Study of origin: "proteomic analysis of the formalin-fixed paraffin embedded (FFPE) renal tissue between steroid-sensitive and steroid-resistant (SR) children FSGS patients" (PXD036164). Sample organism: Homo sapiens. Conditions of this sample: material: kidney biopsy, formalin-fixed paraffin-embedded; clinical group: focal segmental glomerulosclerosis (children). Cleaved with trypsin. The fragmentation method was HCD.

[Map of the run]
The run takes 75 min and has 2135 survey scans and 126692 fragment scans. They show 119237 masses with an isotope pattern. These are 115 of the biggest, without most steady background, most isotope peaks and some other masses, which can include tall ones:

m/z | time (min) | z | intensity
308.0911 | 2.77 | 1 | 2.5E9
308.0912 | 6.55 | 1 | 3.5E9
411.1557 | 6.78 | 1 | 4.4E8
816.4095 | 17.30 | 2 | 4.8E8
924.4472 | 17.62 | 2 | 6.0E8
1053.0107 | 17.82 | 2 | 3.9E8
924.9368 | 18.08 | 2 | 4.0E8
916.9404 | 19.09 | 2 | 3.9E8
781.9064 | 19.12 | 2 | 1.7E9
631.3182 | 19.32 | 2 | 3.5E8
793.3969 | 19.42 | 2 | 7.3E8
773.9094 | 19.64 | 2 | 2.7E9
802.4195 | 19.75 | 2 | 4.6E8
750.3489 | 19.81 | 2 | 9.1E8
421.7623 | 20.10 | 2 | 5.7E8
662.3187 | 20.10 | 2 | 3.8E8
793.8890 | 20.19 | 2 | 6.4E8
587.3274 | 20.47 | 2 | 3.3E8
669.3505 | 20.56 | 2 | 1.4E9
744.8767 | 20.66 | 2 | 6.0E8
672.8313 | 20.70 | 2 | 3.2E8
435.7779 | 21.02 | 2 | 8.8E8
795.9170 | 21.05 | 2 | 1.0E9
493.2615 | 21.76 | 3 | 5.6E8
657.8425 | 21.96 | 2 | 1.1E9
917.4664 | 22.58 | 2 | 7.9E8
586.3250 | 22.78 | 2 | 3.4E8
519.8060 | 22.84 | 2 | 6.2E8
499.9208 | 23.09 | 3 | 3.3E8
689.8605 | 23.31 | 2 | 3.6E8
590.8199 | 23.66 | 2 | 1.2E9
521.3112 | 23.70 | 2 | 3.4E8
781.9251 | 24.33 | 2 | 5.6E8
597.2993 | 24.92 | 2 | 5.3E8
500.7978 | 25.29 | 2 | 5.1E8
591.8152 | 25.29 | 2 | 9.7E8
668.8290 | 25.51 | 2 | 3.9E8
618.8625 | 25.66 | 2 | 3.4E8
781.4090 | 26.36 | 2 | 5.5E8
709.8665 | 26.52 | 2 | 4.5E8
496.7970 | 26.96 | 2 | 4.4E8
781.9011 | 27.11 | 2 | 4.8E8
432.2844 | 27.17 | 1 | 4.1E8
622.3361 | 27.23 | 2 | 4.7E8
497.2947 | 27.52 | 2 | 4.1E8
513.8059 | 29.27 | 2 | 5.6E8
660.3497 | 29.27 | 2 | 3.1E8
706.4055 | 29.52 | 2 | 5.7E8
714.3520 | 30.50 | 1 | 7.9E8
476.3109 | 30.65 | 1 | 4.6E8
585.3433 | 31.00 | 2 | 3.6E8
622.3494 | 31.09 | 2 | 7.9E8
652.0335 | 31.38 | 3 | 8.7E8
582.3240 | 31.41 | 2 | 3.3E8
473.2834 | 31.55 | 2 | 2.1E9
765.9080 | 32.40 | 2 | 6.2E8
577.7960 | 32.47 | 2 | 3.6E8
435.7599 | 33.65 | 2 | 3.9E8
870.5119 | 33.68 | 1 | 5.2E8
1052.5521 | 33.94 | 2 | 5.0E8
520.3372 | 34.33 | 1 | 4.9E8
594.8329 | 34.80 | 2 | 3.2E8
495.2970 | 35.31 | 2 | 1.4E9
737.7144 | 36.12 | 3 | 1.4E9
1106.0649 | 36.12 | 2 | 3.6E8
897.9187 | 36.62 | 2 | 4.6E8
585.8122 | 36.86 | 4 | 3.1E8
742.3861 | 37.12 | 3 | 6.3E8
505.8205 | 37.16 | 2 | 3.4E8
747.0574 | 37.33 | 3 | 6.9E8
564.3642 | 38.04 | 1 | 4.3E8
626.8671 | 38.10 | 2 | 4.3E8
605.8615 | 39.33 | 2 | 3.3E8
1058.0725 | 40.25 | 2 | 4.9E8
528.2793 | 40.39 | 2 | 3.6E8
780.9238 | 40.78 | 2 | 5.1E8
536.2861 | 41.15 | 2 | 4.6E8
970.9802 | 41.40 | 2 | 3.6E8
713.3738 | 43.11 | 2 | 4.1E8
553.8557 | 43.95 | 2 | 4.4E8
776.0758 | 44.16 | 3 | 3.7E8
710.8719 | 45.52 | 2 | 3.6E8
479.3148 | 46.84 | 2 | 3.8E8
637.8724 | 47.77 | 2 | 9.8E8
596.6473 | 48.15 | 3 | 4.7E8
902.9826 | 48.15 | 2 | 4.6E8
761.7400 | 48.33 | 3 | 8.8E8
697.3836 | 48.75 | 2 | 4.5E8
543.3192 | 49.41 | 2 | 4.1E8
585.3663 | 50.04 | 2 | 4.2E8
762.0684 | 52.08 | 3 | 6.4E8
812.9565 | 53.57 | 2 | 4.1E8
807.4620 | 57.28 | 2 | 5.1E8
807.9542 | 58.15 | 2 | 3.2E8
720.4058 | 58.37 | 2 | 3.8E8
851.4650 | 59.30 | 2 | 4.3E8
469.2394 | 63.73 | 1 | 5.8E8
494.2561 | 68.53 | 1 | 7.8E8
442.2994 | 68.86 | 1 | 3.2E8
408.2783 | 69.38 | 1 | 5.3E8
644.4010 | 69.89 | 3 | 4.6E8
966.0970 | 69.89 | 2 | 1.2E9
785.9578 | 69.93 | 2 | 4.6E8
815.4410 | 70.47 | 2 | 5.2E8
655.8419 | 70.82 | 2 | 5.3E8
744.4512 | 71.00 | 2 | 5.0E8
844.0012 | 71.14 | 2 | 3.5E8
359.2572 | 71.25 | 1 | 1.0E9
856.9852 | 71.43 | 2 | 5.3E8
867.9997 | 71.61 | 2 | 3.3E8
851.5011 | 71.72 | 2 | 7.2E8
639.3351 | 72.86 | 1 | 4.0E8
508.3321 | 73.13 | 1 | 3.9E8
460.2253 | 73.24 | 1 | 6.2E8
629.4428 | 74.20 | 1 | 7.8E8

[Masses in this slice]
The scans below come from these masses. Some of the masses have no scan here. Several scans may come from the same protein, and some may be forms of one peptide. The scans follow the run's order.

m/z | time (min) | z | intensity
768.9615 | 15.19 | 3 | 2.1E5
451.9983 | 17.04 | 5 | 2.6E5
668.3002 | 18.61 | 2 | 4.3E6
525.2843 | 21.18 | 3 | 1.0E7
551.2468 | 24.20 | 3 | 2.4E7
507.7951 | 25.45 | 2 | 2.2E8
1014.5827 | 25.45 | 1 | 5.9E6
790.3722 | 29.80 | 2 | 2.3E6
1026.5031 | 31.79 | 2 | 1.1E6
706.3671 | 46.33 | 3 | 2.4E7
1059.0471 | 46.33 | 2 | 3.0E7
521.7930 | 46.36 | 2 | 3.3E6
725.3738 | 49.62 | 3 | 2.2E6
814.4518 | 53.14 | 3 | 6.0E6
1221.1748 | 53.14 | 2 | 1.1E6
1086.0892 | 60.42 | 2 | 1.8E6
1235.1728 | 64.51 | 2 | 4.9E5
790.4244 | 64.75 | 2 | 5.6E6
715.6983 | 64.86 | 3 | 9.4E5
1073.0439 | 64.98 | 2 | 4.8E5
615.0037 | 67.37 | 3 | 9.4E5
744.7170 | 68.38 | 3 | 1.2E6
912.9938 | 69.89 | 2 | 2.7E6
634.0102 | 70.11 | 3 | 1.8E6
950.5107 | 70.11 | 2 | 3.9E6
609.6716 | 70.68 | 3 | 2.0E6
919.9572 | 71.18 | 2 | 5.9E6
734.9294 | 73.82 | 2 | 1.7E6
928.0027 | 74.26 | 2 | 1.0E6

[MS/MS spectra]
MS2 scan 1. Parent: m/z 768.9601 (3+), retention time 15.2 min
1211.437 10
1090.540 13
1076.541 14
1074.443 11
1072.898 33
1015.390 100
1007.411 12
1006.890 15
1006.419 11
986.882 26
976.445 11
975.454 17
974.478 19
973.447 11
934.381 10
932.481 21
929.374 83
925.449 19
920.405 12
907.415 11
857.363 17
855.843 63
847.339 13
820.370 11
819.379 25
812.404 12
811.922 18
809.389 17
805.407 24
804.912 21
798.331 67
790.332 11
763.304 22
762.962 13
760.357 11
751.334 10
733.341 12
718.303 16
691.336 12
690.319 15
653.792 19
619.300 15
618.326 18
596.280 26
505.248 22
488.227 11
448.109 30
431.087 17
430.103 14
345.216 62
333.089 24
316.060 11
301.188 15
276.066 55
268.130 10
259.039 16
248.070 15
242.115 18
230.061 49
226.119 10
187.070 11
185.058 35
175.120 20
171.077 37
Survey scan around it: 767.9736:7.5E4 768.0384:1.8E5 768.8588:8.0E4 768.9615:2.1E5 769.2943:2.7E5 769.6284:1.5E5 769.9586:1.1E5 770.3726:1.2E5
Suggested sequence: C[Carbamidomethyl]DGDFDC[Carbamidomethyl]EDRTDEANC[Carbamidomethyl]PTK, probability 99%
Peak labels: 345.216 is y3 | 505.248 is y4 | 690.319 is y6 | 819.379 is y7 | 934.381 is y8 | 596.280 is y10++ | 653.792 is y11++ | 718.303 is y12++ | 798.331 is y13++ | 855.843 is y14++ | 929.374 is y15++ | 986.882 is y16++ | 1015.390 is y17++ | 1072.898 is y18++ | 276.066 is b2 | 333.089 is b3 | 448.109 is b4 | 488.227 is y4-NH3 | 847.339 is y14-NH3++ | 1006.890 is y17-NH3++ | 430.103 is b4-H2O | 248.070 is a2 | 762.962 is prec-H2O+++

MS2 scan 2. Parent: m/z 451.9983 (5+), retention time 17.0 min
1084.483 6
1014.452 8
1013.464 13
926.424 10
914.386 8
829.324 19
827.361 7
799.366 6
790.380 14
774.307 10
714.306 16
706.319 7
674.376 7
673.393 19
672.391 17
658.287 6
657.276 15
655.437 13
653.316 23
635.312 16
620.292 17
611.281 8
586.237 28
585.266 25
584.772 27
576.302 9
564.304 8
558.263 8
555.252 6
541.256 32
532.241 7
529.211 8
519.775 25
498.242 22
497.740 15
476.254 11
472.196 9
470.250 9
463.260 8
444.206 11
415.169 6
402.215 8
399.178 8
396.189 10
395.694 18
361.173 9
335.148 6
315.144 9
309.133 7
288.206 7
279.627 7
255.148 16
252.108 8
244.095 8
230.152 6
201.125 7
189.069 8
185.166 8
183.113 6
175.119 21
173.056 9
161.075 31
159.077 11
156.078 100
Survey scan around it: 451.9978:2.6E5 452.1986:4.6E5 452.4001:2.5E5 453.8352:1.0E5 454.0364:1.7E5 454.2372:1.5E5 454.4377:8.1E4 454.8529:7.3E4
Suggested sequence: GMGGHGYGGAGDASSGFHGGHFVH, probability 99%
Peak labels: 156.078 is y1 | 255.148 is y2 | 402.215 is y3 | 653.316 is y6 | 790.380 is y7 | 395.694 is y7++ | 497.740 is y9++ | 541.256 is y10++ | 361.173 is y10+++ | 584.772 is y11++ | 620.292 is y12++ | 706.319 is y14++ | 189.069 is b2 | 774.307 is b9 | 611.281 is y12-H2O++ | 161.075 is a2 | 159.077 is AS internal | 173.056 is GD internal | 244.095 is AGD internal | 309.133 is GGHG internal | 399.178 is GFHG internal

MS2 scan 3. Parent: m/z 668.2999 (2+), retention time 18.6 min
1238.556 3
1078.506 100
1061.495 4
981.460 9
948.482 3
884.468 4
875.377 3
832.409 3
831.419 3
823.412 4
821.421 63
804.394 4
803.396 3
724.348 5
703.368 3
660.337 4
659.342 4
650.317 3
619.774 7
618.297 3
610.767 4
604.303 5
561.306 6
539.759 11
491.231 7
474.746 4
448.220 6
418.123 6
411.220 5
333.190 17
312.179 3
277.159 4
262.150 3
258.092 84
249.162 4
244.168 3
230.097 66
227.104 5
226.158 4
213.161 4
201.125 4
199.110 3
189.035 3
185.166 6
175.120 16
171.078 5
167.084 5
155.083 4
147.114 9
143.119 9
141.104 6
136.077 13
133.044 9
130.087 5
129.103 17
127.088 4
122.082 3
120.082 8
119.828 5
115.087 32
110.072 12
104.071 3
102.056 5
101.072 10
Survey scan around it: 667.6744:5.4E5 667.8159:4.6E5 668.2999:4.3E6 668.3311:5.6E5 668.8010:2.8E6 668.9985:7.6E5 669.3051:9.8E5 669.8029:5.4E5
Suggested sequence: PC[Carbamidomethyl]PC[Carbamidomethyl]PYIDASR, probability 99%
Peak labels: 175.120 is y1 | 262.150 is y2 | 333.190 is y3 | 448.220 is y4 | 561.306 is y5 | 821.421 is y7 | 411.220 is y7++ | 981.460 is y8 | 491.231 is y8++ | 1078.506 is y9 | 539.759 is y9++ | 1238.556 is y10 | 619.774 is y10++ | 258.092 is b2 | 803.396 is y7-H2O | 804.394 is y7-NH3 | 1061.495 is y9-NH3 | 610.767 is y10-H2O++ | 230.097 is a2 | 249.162 is YI-CO internal | 277.159 is YI internal | 418.123 is C[Carbamidomethyl]PC[Carbamidomethyl] internal | 133.044 is immonium C(cam) | 136.077 is immonium Y

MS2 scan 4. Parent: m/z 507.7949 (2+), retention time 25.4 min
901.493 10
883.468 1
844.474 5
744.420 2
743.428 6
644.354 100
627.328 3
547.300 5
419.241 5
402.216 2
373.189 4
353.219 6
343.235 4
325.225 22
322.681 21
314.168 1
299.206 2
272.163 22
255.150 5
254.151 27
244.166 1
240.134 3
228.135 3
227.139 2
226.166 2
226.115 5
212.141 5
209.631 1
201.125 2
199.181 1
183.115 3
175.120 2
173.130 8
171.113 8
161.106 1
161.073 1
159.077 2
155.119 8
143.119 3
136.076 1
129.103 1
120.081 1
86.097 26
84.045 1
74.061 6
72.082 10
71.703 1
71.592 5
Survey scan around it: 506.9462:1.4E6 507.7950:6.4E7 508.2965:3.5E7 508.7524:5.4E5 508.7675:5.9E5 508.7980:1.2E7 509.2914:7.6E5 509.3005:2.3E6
Suggested sequence: LGTVPQFPR, probability 99%
Peak labels: 175.120 is y1 | 419.241 is y3 | 547.300 is y4 | 644.354 is y5 | 322.681 is y5++ | 743.428 is y6 | 844.474 is y7 | 901.493 is y8 | 171.113 is b2 | 272.163 is b3 | 402.216 is y3-NH3 | 627.328 is y5-NH3 | 314.168 is y5-NH3++ | 254.151 is b3-H2O | 353.219 is b4-H2O | 143.119 is a2 | 244.166 is a3 | 159.077 is GT internal | 173.130 is TV-CO internal | 183.115 is TV-H2O internal | 201.125 is TV internal | 373.189 is PQF internal | 72.082 is immonium V | 74.061 is immonium T | 84.045 is immonium Q-NH3 | 86.097 is immonium L/I | 120.081 is immonium F

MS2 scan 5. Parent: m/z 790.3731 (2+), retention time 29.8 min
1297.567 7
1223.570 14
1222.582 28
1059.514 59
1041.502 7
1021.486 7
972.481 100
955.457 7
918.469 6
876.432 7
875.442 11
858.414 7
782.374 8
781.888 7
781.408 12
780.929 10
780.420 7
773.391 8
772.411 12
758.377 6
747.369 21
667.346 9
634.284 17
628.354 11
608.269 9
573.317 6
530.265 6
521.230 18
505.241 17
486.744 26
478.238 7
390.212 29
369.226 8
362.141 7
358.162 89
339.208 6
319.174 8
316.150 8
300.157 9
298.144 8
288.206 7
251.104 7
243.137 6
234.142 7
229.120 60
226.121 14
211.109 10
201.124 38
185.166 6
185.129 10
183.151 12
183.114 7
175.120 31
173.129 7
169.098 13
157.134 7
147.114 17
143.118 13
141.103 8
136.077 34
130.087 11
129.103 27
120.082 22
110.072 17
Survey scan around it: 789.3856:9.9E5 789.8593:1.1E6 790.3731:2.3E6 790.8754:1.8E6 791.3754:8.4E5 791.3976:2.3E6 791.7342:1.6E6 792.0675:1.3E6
Suggested sequence: [Formyl]-SIEYSPQLEDAGSR, probability 85%; alternatively none of these, probability 15%
Peak labels: 175.120 is y1 | 319.174 is y3 | 390.212 is y4 | 505.241 is y5 | 634.284 is y6 | 747.369 is y7 | 972.481 is y9 | 486.744 is y9++ | 1059.514 is y10 | 530.265 is y10++ | 1222.582 is y11 | 229.120 is b2 | 358.162 is b3 | 521.230 is b4 | 955.457 is y9-NH3 | 1041.502 is y10-H2O | 211.109 is b2-H2O | 201.124 is a2 | 226.121 is PQ internal | 243.137 is IE internal | 251.104 is YS internal | 339.208 is PQL internal | 136.077 is immonium Y

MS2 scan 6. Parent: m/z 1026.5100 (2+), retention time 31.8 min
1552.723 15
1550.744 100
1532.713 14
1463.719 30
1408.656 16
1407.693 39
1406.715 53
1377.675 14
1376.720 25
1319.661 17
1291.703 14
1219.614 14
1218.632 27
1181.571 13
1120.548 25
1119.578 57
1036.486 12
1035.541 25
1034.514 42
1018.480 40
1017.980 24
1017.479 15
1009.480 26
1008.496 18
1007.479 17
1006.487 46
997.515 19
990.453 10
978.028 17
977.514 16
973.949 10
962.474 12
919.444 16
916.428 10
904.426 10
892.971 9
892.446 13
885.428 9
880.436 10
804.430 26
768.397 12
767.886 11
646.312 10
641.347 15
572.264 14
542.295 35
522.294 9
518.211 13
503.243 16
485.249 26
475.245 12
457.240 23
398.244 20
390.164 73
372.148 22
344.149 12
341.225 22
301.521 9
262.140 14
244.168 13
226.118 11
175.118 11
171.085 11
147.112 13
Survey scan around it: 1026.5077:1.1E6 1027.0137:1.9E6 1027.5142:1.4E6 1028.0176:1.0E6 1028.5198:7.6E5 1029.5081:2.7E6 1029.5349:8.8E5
Suggested sequence: SSLDDKPQFPGASAEFIDK, probability 90%
Peak labels: 147.112 is y1 | 262.140 is y2 | 522.294 is y4 | 880.436 is y8 | 1034.514 is y10 | 1181.571 is y11 | 1406.715 is y13 | 767.886 is y14++ | 518.211 is b5 | 646.312 is b6 | 1018.480 is b9 | 919.444 is y9-H2O | 1017.479 is prec-H2O++ | 1017.980 is prec-NH3++ | 226.118 is PGA internal

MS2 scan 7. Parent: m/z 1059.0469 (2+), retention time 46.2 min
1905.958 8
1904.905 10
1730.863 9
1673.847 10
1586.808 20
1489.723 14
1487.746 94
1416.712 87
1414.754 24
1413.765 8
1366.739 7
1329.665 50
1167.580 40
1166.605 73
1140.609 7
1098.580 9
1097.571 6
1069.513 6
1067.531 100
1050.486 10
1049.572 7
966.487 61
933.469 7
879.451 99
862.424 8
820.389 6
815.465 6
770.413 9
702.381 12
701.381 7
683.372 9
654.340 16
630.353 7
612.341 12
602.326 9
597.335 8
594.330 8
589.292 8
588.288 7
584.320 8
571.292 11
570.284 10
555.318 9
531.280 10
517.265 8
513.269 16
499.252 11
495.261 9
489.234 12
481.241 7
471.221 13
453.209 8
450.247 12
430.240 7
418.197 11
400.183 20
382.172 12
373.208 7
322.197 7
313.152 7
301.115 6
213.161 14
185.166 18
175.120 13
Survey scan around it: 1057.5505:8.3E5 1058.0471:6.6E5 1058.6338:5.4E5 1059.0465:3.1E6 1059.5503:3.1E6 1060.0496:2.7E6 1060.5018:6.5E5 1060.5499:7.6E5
Suggested sequence: VISSGSVASYVTSPQGFQFR, probability 99%
Peak labels: 175.120 is y1 | 450.247 is y3 | 654.340 is y5 | 879.451 is y7 | 966.487 is y8 | 1067.531 is y9 | 1166.605 is y10 | 1329.665 is y11 | 1416.712 is y12 | 1487.746 is y13 | 1586.808 is y14 | 1673.847 is y15 | 1730.863 is y16 | 1904.905 is y18 | 213.161 is b2 | 531.280 is b6 | 630.353 is b7 | 701.381 is b8 | 862.424 is y7-NH3 | 513.269 is b6-H2O | 612.341 is b7-H2O | 683.372 is b8-H2O | 770.413 is b9-H2O | 933.469 is b10-H2O | 185.166 is a2 | 313.152 is SPQ internal

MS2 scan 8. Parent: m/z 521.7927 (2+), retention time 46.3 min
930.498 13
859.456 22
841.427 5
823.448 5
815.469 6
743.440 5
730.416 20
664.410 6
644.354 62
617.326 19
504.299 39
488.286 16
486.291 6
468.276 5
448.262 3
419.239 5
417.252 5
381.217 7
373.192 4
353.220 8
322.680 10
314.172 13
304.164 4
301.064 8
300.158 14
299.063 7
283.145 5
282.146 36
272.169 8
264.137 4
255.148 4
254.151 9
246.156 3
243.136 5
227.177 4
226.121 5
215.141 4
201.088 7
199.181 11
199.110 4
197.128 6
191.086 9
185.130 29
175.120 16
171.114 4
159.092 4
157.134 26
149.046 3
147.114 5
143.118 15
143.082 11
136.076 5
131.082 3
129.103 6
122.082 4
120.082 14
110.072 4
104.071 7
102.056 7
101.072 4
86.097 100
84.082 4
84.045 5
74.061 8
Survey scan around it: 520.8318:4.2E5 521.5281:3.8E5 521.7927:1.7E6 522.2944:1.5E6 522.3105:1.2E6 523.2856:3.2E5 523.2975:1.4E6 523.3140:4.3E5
Compared with scan 4, the neutral mass is about 28.00 Da heavier. The peaks in common include that scan's y1, y3, y5 and y5++. Moved by the same mass: scan 4's b2 to 199.110, b3 to 300.158.
Suggested sequence: [Formyl]-LGTVPQFPR, probability 80%; alternatively none of these, probability 20%
Peak labels: 175.120 is y1 | 272.169 is y2 | 419.239 is y3 | 644.354 is y5 | 322.680 is y5++ | 199.110 is b2 | 300.158 is b3 | 255.148 is y2-NH3 | 282.146 is b3-H2O | 381.217 is b4-H2O | 171.114 is a2 | 373.192 is PQF internal | 74.061 is immonium T | 84.045 is immonium Q-NH3 | 86.097 is immonium L/I | 101.072 is immonium Q | 120.082 is immonium F

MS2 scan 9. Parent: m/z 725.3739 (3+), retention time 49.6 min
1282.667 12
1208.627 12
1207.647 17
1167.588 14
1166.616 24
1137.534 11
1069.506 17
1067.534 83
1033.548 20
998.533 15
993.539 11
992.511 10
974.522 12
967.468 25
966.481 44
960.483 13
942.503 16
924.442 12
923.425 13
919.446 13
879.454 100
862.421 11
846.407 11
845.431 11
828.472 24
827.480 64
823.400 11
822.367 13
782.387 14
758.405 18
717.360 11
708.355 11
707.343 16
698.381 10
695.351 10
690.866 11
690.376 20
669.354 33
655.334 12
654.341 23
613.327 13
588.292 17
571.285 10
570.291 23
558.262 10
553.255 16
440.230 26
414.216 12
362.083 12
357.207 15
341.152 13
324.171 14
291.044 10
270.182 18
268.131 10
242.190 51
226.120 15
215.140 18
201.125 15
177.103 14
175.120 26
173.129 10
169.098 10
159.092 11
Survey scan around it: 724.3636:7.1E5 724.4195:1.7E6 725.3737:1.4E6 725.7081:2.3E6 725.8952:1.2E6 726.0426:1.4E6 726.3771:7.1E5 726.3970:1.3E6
Relative to scan 7, this peptide measures about 57.02 Da heavier. Recurring here: that scan's y1, y5, y7, y8, y9 and y10. Moved by the same mass: that scan's b2 to 270.182, b6 to 588.292, b8 to 758.405.
Suggested sequence: [Carbamidomethyl]-VISSGSVASYVTSPQGFQFR, probability 70%; alternatively none of these, probability 30%
Peak labels: 175.120 is y1 | 654.341 is y5 | 782.387 is y6 | 879.454 is y7 | 440.230 is y7++ | 966.481 is y8 | 1067.534 is y9 | 1166.616 is y10 | 270.182 is b2 | 357.207 is b3 | 588.292 is b6 | 758.405 is b8 | 845.431 is b9 | 1208.627 is b12 | 862.421 is y7-NH3 | 570.291 is b6-H2O | 669.354 is b7-H2O | 242.190 is a2 | 173.129 is IS-CO internal | 201.125 is IS internal | 226.120 is PQ internal

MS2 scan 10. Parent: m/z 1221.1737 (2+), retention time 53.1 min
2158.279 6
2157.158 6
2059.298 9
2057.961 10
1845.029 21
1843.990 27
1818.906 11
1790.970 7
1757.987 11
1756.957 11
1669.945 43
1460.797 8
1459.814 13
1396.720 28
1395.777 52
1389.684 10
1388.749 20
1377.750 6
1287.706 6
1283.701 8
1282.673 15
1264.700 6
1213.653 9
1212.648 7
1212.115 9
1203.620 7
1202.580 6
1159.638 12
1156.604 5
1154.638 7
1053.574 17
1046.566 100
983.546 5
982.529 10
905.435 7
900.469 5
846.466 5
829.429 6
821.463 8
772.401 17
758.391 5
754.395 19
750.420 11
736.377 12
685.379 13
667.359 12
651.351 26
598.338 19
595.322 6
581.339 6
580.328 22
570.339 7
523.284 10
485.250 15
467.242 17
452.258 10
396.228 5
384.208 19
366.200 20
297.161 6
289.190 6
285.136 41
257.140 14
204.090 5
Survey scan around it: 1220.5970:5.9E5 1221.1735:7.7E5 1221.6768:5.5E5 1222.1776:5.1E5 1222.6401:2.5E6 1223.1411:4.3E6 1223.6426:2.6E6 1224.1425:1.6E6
Suggested sequence: HFVTISSPLATQIPQAVGAAYAAK, probability 99%
Peak labels: 289.190 is y3 | 452.258 is y4 | 523.284 is y5 | 651.351 is y7 | 750.420 is y8 | 821.463 is y9 | 1046.566 is y11 | 1159.638 is y12 | 580.328 is y12++ | 1287.706 is y13 | 1388.749 is y14 | 1459.814 is y15 | 1669.945 is y17 | 1756.957 is y18 | 1843.990 is y19 | 2157.158 is y22 | 285.136 is b2 | 384.208 is b3 | 485.250 is b4 | 598.338 is b5 | 685.379 is b6 | 772.401 is b7 | 982.529 is b9 | 1053.574 is b10 | 1154.638 is b11 | 1282.673 is b12 | 1395.777 is b13 | 846.466 is b16++ | 1790.970 is b17 | 366.200 is b3-H2O | 467.242 is b4-H2O | 667.359 is b6-H2O | 754.395 is b7-H2O | 1377.750 is b13-H2O | 257.140 is a2 | 570.339 is a5 | 1212.648 is prec-NH3++ | 396.228 is PQAV internal

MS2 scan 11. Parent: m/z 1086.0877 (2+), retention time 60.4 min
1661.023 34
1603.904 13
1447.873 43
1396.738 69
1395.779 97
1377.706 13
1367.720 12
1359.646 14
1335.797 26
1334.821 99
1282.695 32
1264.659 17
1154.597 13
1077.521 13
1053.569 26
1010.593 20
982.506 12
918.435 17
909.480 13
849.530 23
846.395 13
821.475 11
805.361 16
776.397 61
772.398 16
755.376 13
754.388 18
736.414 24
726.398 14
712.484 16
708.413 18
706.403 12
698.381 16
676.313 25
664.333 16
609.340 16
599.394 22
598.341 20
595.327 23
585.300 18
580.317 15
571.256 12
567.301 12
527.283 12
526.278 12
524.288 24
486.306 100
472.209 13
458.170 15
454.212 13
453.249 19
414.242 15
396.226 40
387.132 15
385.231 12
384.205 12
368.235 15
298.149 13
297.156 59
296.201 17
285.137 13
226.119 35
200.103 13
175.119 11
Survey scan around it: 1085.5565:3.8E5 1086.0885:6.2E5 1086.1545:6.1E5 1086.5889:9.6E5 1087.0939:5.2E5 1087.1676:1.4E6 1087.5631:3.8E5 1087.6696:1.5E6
Against scan 10, the neutral mass is about 270.17 Da lighter. The peaks in common include that scan's b2, b3, b5, b7, b10, b12 and b13. Shifted by that mass: scan 10's y11 to 776.397 (y8 here).
Suggested sequence: HFVTISSPLATQIPQAVGAAY, probability 80%; alternatively none of these, probability 20%
Peak labels: 776.397 is y8 | 285.137 is b2 | 384.205 is b3 | 598.341 is b5 | 772.398 is b7 | 1053.569 is b10 | 527.283 is b10++ | 1282.695 is b12 | 1395.779 is b13 | 698.381 is b13++ | 580.317 is b5-H2O | 754.388 is b7-H2O | 1264.659 is b12-H2O | 200.103 is GAA internal | 297.156 is PQA internal | 396.226 is PQAV internal | 453.249 is PQAVG internal | 524.288 is PQAVGA internal

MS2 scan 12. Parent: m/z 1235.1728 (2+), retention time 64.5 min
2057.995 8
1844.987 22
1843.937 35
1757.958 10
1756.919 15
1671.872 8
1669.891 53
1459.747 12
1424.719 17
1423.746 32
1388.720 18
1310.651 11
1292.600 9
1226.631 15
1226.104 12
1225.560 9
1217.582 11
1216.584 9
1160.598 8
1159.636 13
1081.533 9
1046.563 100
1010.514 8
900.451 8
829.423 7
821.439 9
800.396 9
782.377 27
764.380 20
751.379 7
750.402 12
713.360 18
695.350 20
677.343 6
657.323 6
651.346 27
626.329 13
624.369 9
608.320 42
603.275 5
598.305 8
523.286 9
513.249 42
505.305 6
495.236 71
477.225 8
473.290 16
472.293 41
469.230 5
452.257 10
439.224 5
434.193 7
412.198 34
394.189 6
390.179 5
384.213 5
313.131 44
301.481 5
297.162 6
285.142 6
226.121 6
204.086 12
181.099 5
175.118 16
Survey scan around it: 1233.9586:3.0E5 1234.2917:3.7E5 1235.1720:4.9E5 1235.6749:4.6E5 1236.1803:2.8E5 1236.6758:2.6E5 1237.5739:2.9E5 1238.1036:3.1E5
Compared with scan 10, this peptide measures about 28.00 Da heavier. Recurring here: that scan's y4, y5, y7, y11 and y12. Shifted by that mass: that scan's b2 to 313.131, b3 to 412.198, b4 to 513.249, b5 to 626.329, b7 to 800.396.
Suggested sequence: [Formyl]-HFVTISSPLATQIPQAVGAAYAAK, probability 90%
Peak labels: 452.257 is y4 | 523.286 is y5 | 651.346 is y7 | 750.402 is y8 | 821.439 is y9 | 1046.563 is y11 | 1159.636 is y12 | 313.131 is b2 | 412.198 is b3 | 513.249 is b4 | 626.329 is b5 | 713.360 is b6 | 800.396 is b7 | 1010.514 is b9 | 1310.651 is b12 | 1423.746 is b13 | 394.189 is b3-H2O | 495.236 is b4-H2O | 608.320 is b5-H2O | 695.350 is b6-H2O | 782.377 is b7-H2O | 1226.631 is prec-NH3++ | 624.369 is PLATQI internal

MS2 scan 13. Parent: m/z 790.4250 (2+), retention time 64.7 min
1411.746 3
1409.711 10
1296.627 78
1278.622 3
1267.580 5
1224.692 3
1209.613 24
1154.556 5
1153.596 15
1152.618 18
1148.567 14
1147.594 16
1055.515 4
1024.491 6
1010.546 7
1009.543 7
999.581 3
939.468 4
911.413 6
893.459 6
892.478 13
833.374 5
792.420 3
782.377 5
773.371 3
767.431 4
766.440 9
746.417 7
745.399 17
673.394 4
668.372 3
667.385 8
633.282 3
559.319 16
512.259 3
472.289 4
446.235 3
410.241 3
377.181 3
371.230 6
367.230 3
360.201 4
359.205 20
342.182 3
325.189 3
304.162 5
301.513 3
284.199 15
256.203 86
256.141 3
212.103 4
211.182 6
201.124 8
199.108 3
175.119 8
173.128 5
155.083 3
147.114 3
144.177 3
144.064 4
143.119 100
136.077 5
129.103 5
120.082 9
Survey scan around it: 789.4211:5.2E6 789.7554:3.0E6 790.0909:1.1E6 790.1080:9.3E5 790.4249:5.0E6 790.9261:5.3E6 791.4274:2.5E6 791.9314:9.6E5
Suggested sequence: [Carbamidomethyl]-LLSGPYFWSLPSR, probability 80%; alternatively none of these, probability 20%
Peak labels: 175.119 is y1 | 359.205 is y3 | 472.289 is y4 | 559.319 is y5 | 745.399 is y6 | 892.478 is y7 | 1055.515 is y8 | 1209.613 is y10 | 1296.627 is y11 | 1409.711 is y12 | 284.199 is b2 | 371.230 is b3 | 342.182 is y3-NH3 | 1278.622 is y11-H2O | 410.241 is b4-H2O | 143.119 is a1 | 256.203 is a2 | 155.083 is GP internal | 173.128 is LS-CO internal | 201.124 is LS internal | 120.082 is immonium F | 136.077 is immonium Y

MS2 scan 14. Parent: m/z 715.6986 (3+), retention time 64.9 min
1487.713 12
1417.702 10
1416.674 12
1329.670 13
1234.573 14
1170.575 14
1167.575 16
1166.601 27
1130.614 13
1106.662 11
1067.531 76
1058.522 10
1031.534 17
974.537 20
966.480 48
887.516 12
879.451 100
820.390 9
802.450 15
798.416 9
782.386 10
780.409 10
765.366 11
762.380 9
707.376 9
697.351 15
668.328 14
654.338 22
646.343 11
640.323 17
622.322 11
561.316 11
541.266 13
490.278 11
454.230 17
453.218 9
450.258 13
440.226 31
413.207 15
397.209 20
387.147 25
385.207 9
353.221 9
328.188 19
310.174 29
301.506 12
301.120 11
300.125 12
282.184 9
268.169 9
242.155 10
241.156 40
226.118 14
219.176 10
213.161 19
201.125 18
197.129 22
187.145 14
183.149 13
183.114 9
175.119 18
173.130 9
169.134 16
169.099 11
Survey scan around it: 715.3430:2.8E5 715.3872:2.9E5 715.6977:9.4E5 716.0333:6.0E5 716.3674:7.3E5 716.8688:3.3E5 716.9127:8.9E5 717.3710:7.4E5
Relative to scan 7, the neutral mass is about 27.99 Da heavier. Recurring here: scan 7's y1, y5, y7, y8, y9, y10 and y11. Moved by the same mass: scan 7's b2 to 241.156.
Suggested sequence: [Formyl]-VISSGSVASYVTSPQGFQFR, probability 75%; alternatively none of these, probability 25%
Peak labels: 175.119 is y1 | 654.338 is y5 | 879.451 is y7 | 440.226 is y7++ | 966.480 is y8 | 1067.531 is y9 | 1166.601 is y10 | 1329.670 is y11 | 241.156 is b2 | 328.188 is b3 | 765.366 is y6-NH3 | 310.174 is b3-H2O | 397.209 is b4-H2O | 454.230 is b5-H2O | 541.266 is b6-H2O | 213.161 is a2 | 173.130 is IS-CO internal | 183.114 is IS-H2O internal | 201.125 is IS internal | 226.118 is PQ internal | 385.207 is VTSP internal

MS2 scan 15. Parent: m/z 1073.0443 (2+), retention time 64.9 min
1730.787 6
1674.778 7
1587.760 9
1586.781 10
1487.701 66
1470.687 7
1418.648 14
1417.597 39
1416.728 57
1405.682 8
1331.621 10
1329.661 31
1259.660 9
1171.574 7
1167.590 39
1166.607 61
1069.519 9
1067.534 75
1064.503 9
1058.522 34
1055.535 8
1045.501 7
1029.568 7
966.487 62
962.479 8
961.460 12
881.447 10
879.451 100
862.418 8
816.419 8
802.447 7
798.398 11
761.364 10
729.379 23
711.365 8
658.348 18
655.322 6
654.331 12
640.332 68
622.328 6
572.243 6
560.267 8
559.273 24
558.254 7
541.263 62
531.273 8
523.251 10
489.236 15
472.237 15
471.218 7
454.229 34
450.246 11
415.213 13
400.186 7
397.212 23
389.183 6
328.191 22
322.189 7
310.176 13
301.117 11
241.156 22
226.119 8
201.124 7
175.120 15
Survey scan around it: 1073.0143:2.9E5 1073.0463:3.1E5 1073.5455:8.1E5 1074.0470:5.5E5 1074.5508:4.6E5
Compared with scan 7, this peptide measures about 27.99 Da heavier. Recurring here: scan 7's y3, y5, y7, y8, y9, y10, y11 and y14. Moved by the same mass: scan 7's b2 to 241.156, b6 to 559.273, b7 to 658.348, b8 to 729.379.
Suggested sequence: [Formyl]-VISSGSVASYVTSPQGFQFR, probability 90%
Peak labels: 175.120 is y1 | 322.189 is y2 | 450.246 is y3 | 654.331 is y5 | 879.451 is y7 | 966.487 is y8 | 1067.534 is y9 | 1166.607 is y10 | 1329.661 is y11 | 1487.701 is y13 | 1586.781 is y14 | 241.156 is b2 | 328.191 is b3 | 415.213 is b4 | 472.237 is b5 | 559.273 is b6 | 658.348 is b7 | 729.379 is b8 | 816.419 is b9 | 862.418 is y7-NH3 | 1470.687 is y13-NH3 | 310.176 is b3-H2O | 397.212 is b4-H2O | 454.229 is b5-H2O | 541.263 is b6-H2O | 640.332 is b7-H2O | 711.365 is b8-H2O | 798.398 is b9-H2O | 961.460 is b10-H2O | 1064.503 is prec-NH3++ | 201.124 is IS internal | 226.119 is PQ internal

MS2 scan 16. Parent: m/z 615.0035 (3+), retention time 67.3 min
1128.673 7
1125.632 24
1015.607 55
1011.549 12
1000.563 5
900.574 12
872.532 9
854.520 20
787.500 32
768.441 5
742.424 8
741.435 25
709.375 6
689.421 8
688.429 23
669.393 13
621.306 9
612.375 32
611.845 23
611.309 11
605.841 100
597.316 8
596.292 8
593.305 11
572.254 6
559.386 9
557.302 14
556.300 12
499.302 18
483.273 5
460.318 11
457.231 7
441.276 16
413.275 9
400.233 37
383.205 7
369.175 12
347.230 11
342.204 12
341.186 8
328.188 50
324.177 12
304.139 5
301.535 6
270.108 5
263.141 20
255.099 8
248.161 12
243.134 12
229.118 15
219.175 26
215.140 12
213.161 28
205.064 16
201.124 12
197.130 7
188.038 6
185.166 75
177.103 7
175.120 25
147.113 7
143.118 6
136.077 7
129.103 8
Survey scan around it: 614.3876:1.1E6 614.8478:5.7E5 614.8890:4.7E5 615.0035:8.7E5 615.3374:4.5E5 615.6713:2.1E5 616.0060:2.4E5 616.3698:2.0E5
Suggested sequence: GM[Oxidation]VFGIPDGVLELVPQR, probability 99%
Peak labels: 175.120 is y1 | 400.233 is y3 | 499.302 is y4 | 612.375 is y5 | 741.435 is y6 | 854.520 is y7 | 1125.632 is y10 | 611.845 is y11++ | 205.064 is b2 | 304.139 is b3 | 621.306 is b6 | 383.205 is y3-NH3 | 270.108 is PDG internal | 342.204 is VLE internal | 611.309 is PDGVLE internal
Probable co-eluting peptide: VLDLVEVLVTK (2+, m/z 614.39): 147.113 is y1 | 213.161 is b2 | 248.161 is y2 | 328.188 is b3 | 347.230 is y3 | 441.276 is b4 | 460.318 is y4 | 559.386 is y5 | 688.429 is y6 | 787.500 is y7 | 1015.607 is y9

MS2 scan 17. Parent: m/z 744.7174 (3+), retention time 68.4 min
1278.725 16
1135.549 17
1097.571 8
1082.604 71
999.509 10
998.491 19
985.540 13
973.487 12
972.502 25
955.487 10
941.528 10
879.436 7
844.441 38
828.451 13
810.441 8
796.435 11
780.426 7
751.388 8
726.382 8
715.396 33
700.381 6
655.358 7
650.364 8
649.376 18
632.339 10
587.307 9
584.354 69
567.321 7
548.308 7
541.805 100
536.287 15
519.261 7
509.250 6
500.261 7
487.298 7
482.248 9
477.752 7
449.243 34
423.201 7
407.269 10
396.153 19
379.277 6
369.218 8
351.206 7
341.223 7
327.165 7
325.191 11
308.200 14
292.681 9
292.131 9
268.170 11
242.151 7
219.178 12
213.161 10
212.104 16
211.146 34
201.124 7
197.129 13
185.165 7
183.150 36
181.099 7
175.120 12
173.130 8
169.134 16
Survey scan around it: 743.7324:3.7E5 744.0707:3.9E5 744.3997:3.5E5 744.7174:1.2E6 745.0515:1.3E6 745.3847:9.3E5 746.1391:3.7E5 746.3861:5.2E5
Suggested sequence: PNPNLLFSDVYQEMPAQLR, probability 99%
Peak labels: 175.120 is y1 | 487.298 is y4 | 584.354 is y5 | 292.681 is y5++ | 715.396 is y6 | 844.441 is y7 | 972.502 is y8 | 212.104 is b2 | 423.201 is b4 | 536.287 is b5 | 649.376 is b6 | 796.435 is b7 | 998.491 is b9 | 1097.571 is b10 | 567.321 is y5-NH3 | 477.752 is y8-H2O++ | 292.131 is b3-NH3 | 519.261 is b5-NH3 | 632.339 is b6-NH3 | 325.191 is PNL internal | 341.223 is NLL internal

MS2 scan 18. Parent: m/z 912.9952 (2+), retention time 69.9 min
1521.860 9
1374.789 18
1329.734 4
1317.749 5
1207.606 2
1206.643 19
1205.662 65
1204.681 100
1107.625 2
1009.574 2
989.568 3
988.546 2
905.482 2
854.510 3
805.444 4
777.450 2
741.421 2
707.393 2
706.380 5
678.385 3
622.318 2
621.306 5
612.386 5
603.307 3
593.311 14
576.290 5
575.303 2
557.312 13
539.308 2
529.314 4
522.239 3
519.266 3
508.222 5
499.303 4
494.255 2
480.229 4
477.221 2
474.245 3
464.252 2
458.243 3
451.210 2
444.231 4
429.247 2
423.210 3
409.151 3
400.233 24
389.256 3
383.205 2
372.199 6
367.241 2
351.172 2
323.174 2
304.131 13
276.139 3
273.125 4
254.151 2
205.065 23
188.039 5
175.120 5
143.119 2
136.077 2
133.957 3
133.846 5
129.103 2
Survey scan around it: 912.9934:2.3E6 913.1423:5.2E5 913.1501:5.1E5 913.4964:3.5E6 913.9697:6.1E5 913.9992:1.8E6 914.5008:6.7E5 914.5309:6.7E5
Compared with scan 16, the neutral mass is about 18.01 Da lighter. The peaks in common include scan 16's b3, b6, y1, y3, y4, y5, y6 and y7. Shifted by that mass: that scan's y10 to 1107.625.
Suggested sequence: GM[Oxidation]VFGIPD[Dehydrated]GVLELVPQR, probability 85%; alternatively none of these, probability 15%
Peak labels: 175.120 is y1 | 400.233 is y3 | 499.303 is y4 | 612.386 is y5 | 741.421 is y6 | 854.510 is y7 | 1107.625 is y10 | 1204.681 is y11 | 1317.749 is y12 | 1374.789 is y13 | 1521.860 is y14 | 205.065 is b2 | 304.131 is b3 | 451.210 is b4 | 508.222 is b5 | 621.306 is b6 | 383.205 is y3-NH3 | 557.312 is b6-CH4SO | 603.307 is b6-H2O | 276.139 is a3 | 423.210 is a4 | 480.229 is a5 | 593.311 is a6 | 464.252 is PD[Dehydrated]GVL internal

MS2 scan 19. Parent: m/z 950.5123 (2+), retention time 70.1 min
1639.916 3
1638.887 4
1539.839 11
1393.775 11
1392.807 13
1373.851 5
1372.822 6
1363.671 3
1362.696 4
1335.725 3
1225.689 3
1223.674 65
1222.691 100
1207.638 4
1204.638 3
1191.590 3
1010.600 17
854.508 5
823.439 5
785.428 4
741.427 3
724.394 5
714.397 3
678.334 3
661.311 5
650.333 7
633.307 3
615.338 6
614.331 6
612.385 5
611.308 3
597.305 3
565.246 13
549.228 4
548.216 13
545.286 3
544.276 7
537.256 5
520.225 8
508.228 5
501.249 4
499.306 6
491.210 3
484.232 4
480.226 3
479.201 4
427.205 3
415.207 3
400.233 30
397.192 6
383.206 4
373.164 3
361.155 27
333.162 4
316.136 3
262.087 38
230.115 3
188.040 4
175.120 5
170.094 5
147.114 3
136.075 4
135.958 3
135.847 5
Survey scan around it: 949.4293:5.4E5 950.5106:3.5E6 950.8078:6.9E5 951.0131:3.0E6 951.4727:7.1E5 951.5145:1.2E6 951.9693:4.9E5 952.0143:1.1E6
Against scan 16, the neutral mass is about 57.02 Da heavier. Recurring here: that scan's y1, y3, y4, y5, y6 and y7. Moved by the same mass: that scan's b2 to 262.087, b3 to 361.155, b6 to 678.334.
Suggested sequence: [Carbamidomethyl]-GM[Oxidation]VFGIPDGVLELVPQR, probability 85%; alternatively none of these, probability 15%
Peak labels: 175.120 is y1 | 400.233 is y3 | 499.306 is y4 | 612.385 is y5 | 741.427 is y6 | 854.508 is y7 | 1010.600 is y9 | 1222.691 is y11 | 1392.807 is y13 | 1539.839 is y14 | 262.087 is b2 | 361.155 is b3 | 508.228 is b4 | 565.246 is b5 | 678.334 is b6 | 383.206 is y3-NH3 | 724.394 is y6-NH3 | 501.249 is b5-CH4SO | 614.331 is b6-CH4SO | 333.162 is a3 | 480.226 is a4 | 537.256 is a5 | 650.333 is a6 | 611.308 is PDGVLE internal

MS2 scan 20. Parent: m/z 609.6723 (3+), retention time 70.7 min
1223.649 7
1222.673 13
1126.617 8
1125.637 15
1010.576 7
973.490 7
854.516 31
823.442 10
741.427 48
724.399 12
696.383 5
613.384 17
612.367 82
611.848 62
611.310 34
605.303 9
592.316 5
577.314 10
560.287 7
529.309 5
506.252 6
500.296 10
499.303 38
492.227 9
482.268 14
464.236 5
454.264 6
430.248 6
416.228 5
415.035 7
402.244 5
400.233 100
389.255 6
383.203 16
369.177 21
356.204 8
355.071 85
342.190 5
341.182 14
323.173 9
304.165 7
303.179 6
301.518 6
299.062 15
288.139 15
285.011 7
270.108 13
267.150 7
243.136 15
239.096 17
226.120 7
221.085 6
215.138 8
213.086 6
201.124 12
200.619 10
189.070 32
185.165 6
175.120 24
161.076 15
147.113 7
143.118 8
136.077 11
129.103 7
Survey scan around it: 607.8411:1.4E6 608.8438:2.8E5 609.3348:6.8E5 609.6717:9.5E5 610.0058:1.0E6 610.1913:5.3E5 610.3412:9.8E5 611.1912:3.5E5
Compared with scan 16, this peptide measures about 15.99 Da lighter. The peaks in common include scan 16's y1, y3, y4, y6, y7, y10 and y11++. Moved by the same mass: scan 16's b2 to 189.070, b3 to 288.139, b6 to 605.303.
Suggested sequence: GMVFGIPDGVLELVPQR, probability 99%
Peak labels: 175.120 is y1 | 303.179 is y2 | 400.233 is y3 | 200.619 is y3++ | 499.303 is y4 | 741.427 is y6 | 854.516 is y7 | 1125.637 is y10 | 1222.673 is y11 | 611.848 is y11++ | 189.070 is b2 | 288.139 is b3 | 492.227 is b5 | 605.303 is b6 | 973.490 is b10 | 383.203 is y3-NH3 | 482.268 is y4-NH3 | 724.399 is y6-NH3 | 161.076 is a2 | 464.236 is a5 | 213.086 is PD internal | 215.138 is LE-CO internal | 226.120 is PQ internal | 243.136 is LE internal | 270.108 is PDG internal | 304.165 is VFG internal | 369.177 is PDGV internal | 611.310 is PDGVLE internal

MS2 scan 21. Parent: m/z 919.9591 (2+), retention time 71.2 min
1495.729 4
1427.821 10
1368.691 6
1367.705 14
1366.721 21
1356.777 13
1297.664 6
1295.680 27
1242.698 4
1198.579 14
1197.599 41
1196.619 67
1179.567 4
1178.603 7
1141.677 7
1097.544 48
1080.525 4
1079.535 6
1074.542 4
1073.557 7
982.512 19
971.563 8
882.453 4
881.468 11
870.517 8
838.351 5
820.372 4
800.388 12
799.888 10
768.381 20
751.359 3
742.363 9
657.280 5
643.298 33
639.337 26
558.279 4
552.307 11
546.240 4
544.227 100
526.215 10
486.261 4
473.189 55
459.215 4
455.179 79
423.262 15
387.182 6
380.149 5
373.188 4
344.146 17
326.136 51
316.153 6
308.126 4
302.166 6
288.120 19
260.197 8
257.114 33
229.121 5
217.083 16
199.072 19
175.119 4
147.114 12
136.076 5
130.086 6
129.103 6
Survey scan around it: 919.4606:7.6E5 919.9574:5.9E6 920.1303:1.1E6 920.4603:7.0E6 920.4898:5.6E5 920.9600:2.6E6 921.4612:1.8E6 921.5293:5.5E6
Suggested sequence: [Formyl]-EVSEAVVDTLESEYLK, probability 90%
Peak labels: 147.114 is y1 | 260.197 is y2 | 423.262 is y3 | 552.307 is y4 | 639.337 is y5 | 768.381 is y6 | 881.468 is y7 | 982.512 is y8 | 1097.544 is y9 | 1196.619 is y10 | 1295.680 is y11 | 1366.721 is y12 | 257.114 is b2 | 344.146 is b3 | 473.189 is b4 | 544.227 is b5 | 643.298 is b6 | 742.363 is b7 | 129.103 is y1-H2O | 130.086 is y1-NH3 | 751.359 is y6-NH3 | 1079.535 is y9-H2O | 1080.525 is y9-NH3 | 1178.603 is y10-H2O | 1179.567 is y10-NH3 | 326.136 is b3-H2O | 455.179 is b4-H2O | 526.215 is b5-H2O | 229.121 is a2 | 316.153 is a3 | 199.072 is SE-H2O internal | 217.083 is SE internal | 288.120 is SEA internal | 380.149 is SEY internal | 136.076 is immonium Y

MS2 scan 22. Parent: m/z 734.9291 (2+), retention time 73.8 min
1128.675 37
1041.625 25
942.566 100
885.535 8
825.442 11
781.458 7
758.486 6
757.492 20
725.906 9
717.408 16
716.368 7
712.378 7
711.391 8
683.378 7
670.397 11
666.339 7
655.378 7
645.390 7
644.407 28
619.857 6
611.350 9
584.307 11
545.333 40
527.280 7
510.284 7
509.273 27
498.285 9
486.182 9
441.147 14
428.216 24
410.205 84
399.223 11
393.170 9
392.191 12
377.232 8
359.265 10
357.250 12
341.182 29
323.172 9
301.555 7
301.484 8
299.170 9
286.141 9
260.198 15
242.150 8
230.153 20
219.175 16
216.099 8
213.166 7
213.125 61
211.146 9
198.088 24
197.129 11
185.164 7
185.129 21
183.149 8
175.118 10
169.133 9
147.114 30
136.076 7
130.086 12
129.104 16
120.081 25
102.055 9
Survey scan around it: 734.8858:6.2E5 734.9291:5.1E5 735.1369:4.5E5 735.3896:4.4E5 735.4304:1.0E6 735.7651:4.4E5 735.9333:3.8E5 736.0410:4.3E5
Suggested sequence: [Formyl]-ALQSVGQIVGEVLK, probability 85%; alternatively none of these, probability 15%
Peak labels: 147.114 is y1 | 260.198 is y2 | 359.265 is y3 | 545.333 is y5 | 644.407 is y6 | 757.492 is y7 | 885.535 is y8 | 942.566 is y9 | 1041.625 is y10 | 1128.675 is y11 | 213.125 is b2 | 341.182 is b3 | 428.216 is b4 | 527.280 is b5 | 584.307 is b6 | 712.378 is b7 | 825.442 is b8 | 129.104 is y1-H2O | 130.086 is y1-NH3 | 619.857 is y12-H2O++ | 323.172 is b3-H2O | 410.205 is b4-H2O | 509.273 is b5-H2O | 185.129 is a2 | 725.906 is prec-H2O++ | 198.088 is QS-H2O internal | 216.099 is QS internal | 242.150 is LQ internal | 286.141 is VGE internal | 399.223 is IVGE internal | 102.055 is immonium E

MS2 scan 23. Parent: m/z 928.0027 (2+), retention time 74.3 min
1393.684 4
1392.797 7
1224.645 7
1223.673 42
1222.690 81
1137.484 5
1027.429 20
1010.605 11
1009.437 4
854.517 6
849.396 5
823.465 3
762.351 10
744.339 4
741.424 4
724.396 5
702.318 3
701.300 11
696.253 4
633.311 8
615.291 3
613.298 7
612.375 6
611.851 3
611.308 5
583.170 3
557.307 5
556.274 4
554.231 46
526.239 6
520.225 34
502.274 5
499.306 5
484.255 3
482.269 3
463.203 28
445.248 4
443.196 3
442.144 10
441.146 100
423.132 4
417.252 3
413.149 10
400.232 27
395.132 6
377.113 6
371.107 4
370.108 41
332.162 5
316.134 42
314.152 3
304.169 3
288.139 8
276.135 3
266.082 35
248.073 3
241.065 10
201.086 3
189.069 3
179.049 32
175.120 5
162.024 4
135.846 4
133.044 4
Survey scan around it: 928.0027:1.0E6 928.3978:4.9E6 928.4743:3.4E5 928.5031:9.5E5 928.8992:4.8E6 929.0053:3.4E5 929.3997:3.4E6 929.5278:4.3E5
Compared with scan 20, this peptide measures about 28.00 Da heavier. Recurring here: that scan's y1, y3, y4, y6, y7, y11 and y11++. Shifted by that mass: scan 20's b3 to 316.134, b5 to 520.225, b6 to 633.311.
Suggested sequence: [Formyl]-GMVFGIPDGVLELVPQR, probability 80%; alternatively none of these, probability 20%
Peak labels: 175.120 is y1 | 400.232 is y3 | 499.306 is y4 | 741.424 is y6 | 854.517 is y7 | 1010.605 is y9 | 1222.690 is y11 | 611.851 is y11++ | 1392.797 is y13 | 316.134 is b3 | 463.203 is b4 | 520.225 is b5 | 633.311 is b6 | 482.269 is y4-NH3 | 724.396 is y6-NH3 | 615.291 is b6-H2O | 189.069 is a2 | 288.139 is a3 | 304.169 is VFG internal | 417.252 is VFGI internal | 611.308 is PDGVLE internal

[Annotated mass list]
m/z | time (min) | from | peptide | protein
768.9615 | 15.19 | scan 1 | C[Carbamidomethyl]DGDFDC[Carbamidomethyl]EDRTDEANC[Carbamidomethyl]PTK | HSPG2
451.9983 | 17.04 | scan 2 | GMGGHGYGGAGDASSGFHGGHFVH | HNRNPH3
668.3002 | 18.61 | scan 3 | PC[Carbamidomethyl]PC[Carbamidomethyl]PYIDASR | HSPG2
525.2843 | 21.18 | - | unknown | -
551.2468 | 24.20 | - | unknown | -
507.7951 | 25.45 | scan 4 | LGTVPQFPR | HSPG2
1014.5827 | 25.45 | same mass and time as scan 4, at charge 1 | LGTVPQFPR | HSPG2
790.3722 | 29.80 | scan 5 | [Formyl]-SIEYSPQLEDAGSR | HSPG2
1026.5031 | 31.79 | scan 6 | SSLDDKPQFPGASAEFIDK | BCKDHA
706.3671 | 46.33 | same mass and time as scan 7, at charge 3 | VISSGSVASYVTSPQGFQFR | HSPG2
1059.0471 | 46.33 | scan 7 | VISSGSVASYVTSPQGFQFR | HSPG2
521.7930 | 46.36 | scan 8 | [Formyl]-LGTVPQFPR (uncertain) | HSPG2, if the peptide is right
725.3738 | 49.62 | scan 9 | [Carbamidomethyl]-VISSGSVASYVTSPQGFQFR (uncertain) | HSPG2, if the peptide is right
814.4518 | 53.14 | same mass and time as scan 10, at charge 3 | HFVTISSPLATQIPQAVGAAYAAK | BCKDHA
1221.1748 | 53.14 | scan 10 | HFVTISSPLATQIPQAVGAAYAAK | BCKDHA
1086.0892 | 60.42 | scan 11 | HFVTISSPLATQIPQAVGAAY (uncertain) | BCKDHA, if the peptide is right
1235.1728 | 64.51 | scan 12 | [Formyl]-HFVTISSPLATQIPQAVGAAYAAK | BCKDHA
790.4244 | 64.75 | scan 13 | [Carbamidomethyl]-LLSGPYFWSLPSR (uncertain) | HSPG2, if the peptide is right
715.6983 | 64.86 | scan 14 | [Formyl]-VISSGSVASYVTSPQGFQFR (uncertain) | HSPG2, if the peptide is right
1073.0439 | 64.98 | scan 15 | [Formyl]-VISSGSVASYVTSPQGFQFR | HSPG2
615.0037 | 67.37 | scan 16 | GM[Oxidation]VFGIPDGVLELVPQR | HSPG2
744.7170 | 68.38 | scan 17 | PNPNLLFSDVYQEMPAQLR | BCKDHA
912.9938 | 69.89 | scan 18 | GM[Oxidation]VFGIPD[Dehydrated]GVLELVPQR | HSPG2
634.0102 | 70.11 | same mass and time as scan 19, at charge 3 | [Carbamidomethyl]-GM[Oxidation]VFGIPDGVLELVPQR | HSPG2
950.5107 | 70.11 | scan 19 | [Carbamidomethyl]-GM[Oxidation]VFGIPDGVLELVPQR | HSPG2
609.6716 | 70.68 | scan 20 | GMVFGIPDGVLELVPQR | HSPG2
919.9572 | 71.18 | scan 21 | [Formyl]-EVSEAVVDTLESEYLK | HSPG2
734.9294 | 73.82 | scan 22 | [Formyl]-ALQSVGQIVGEVLK | PSMC6
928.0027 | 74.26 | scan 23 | [Formyl]-GMVFGIPDGVLELVPQR (uncertain) | HSPG2, if the peptide is right

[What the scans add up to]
- Scans 1, 3, 4, 5, 7, 15, 16, 18, 19, 20 and 21: 7 peptides of Basement membrane-specific heparan sulfate proteoglycan core protein (HSPG2, P98160). These scans cover residues 93-106, 110-125, 168-187, 189-197, 344-362, 486-502 and 813-823 of its 4391 residues. Scans 8, 9, 13, 14 and 23 may belong here too.
- Scans 6, 10, 12 and 17: 3 peptides of 2-oxoisovalerate dehydrogenase subunit alpha, mitochondrial (BCKDHA, P12694). These scans cover residues 46-64, 201-224 and 403-421 of its 445 residues. Scan 11 may belong here too.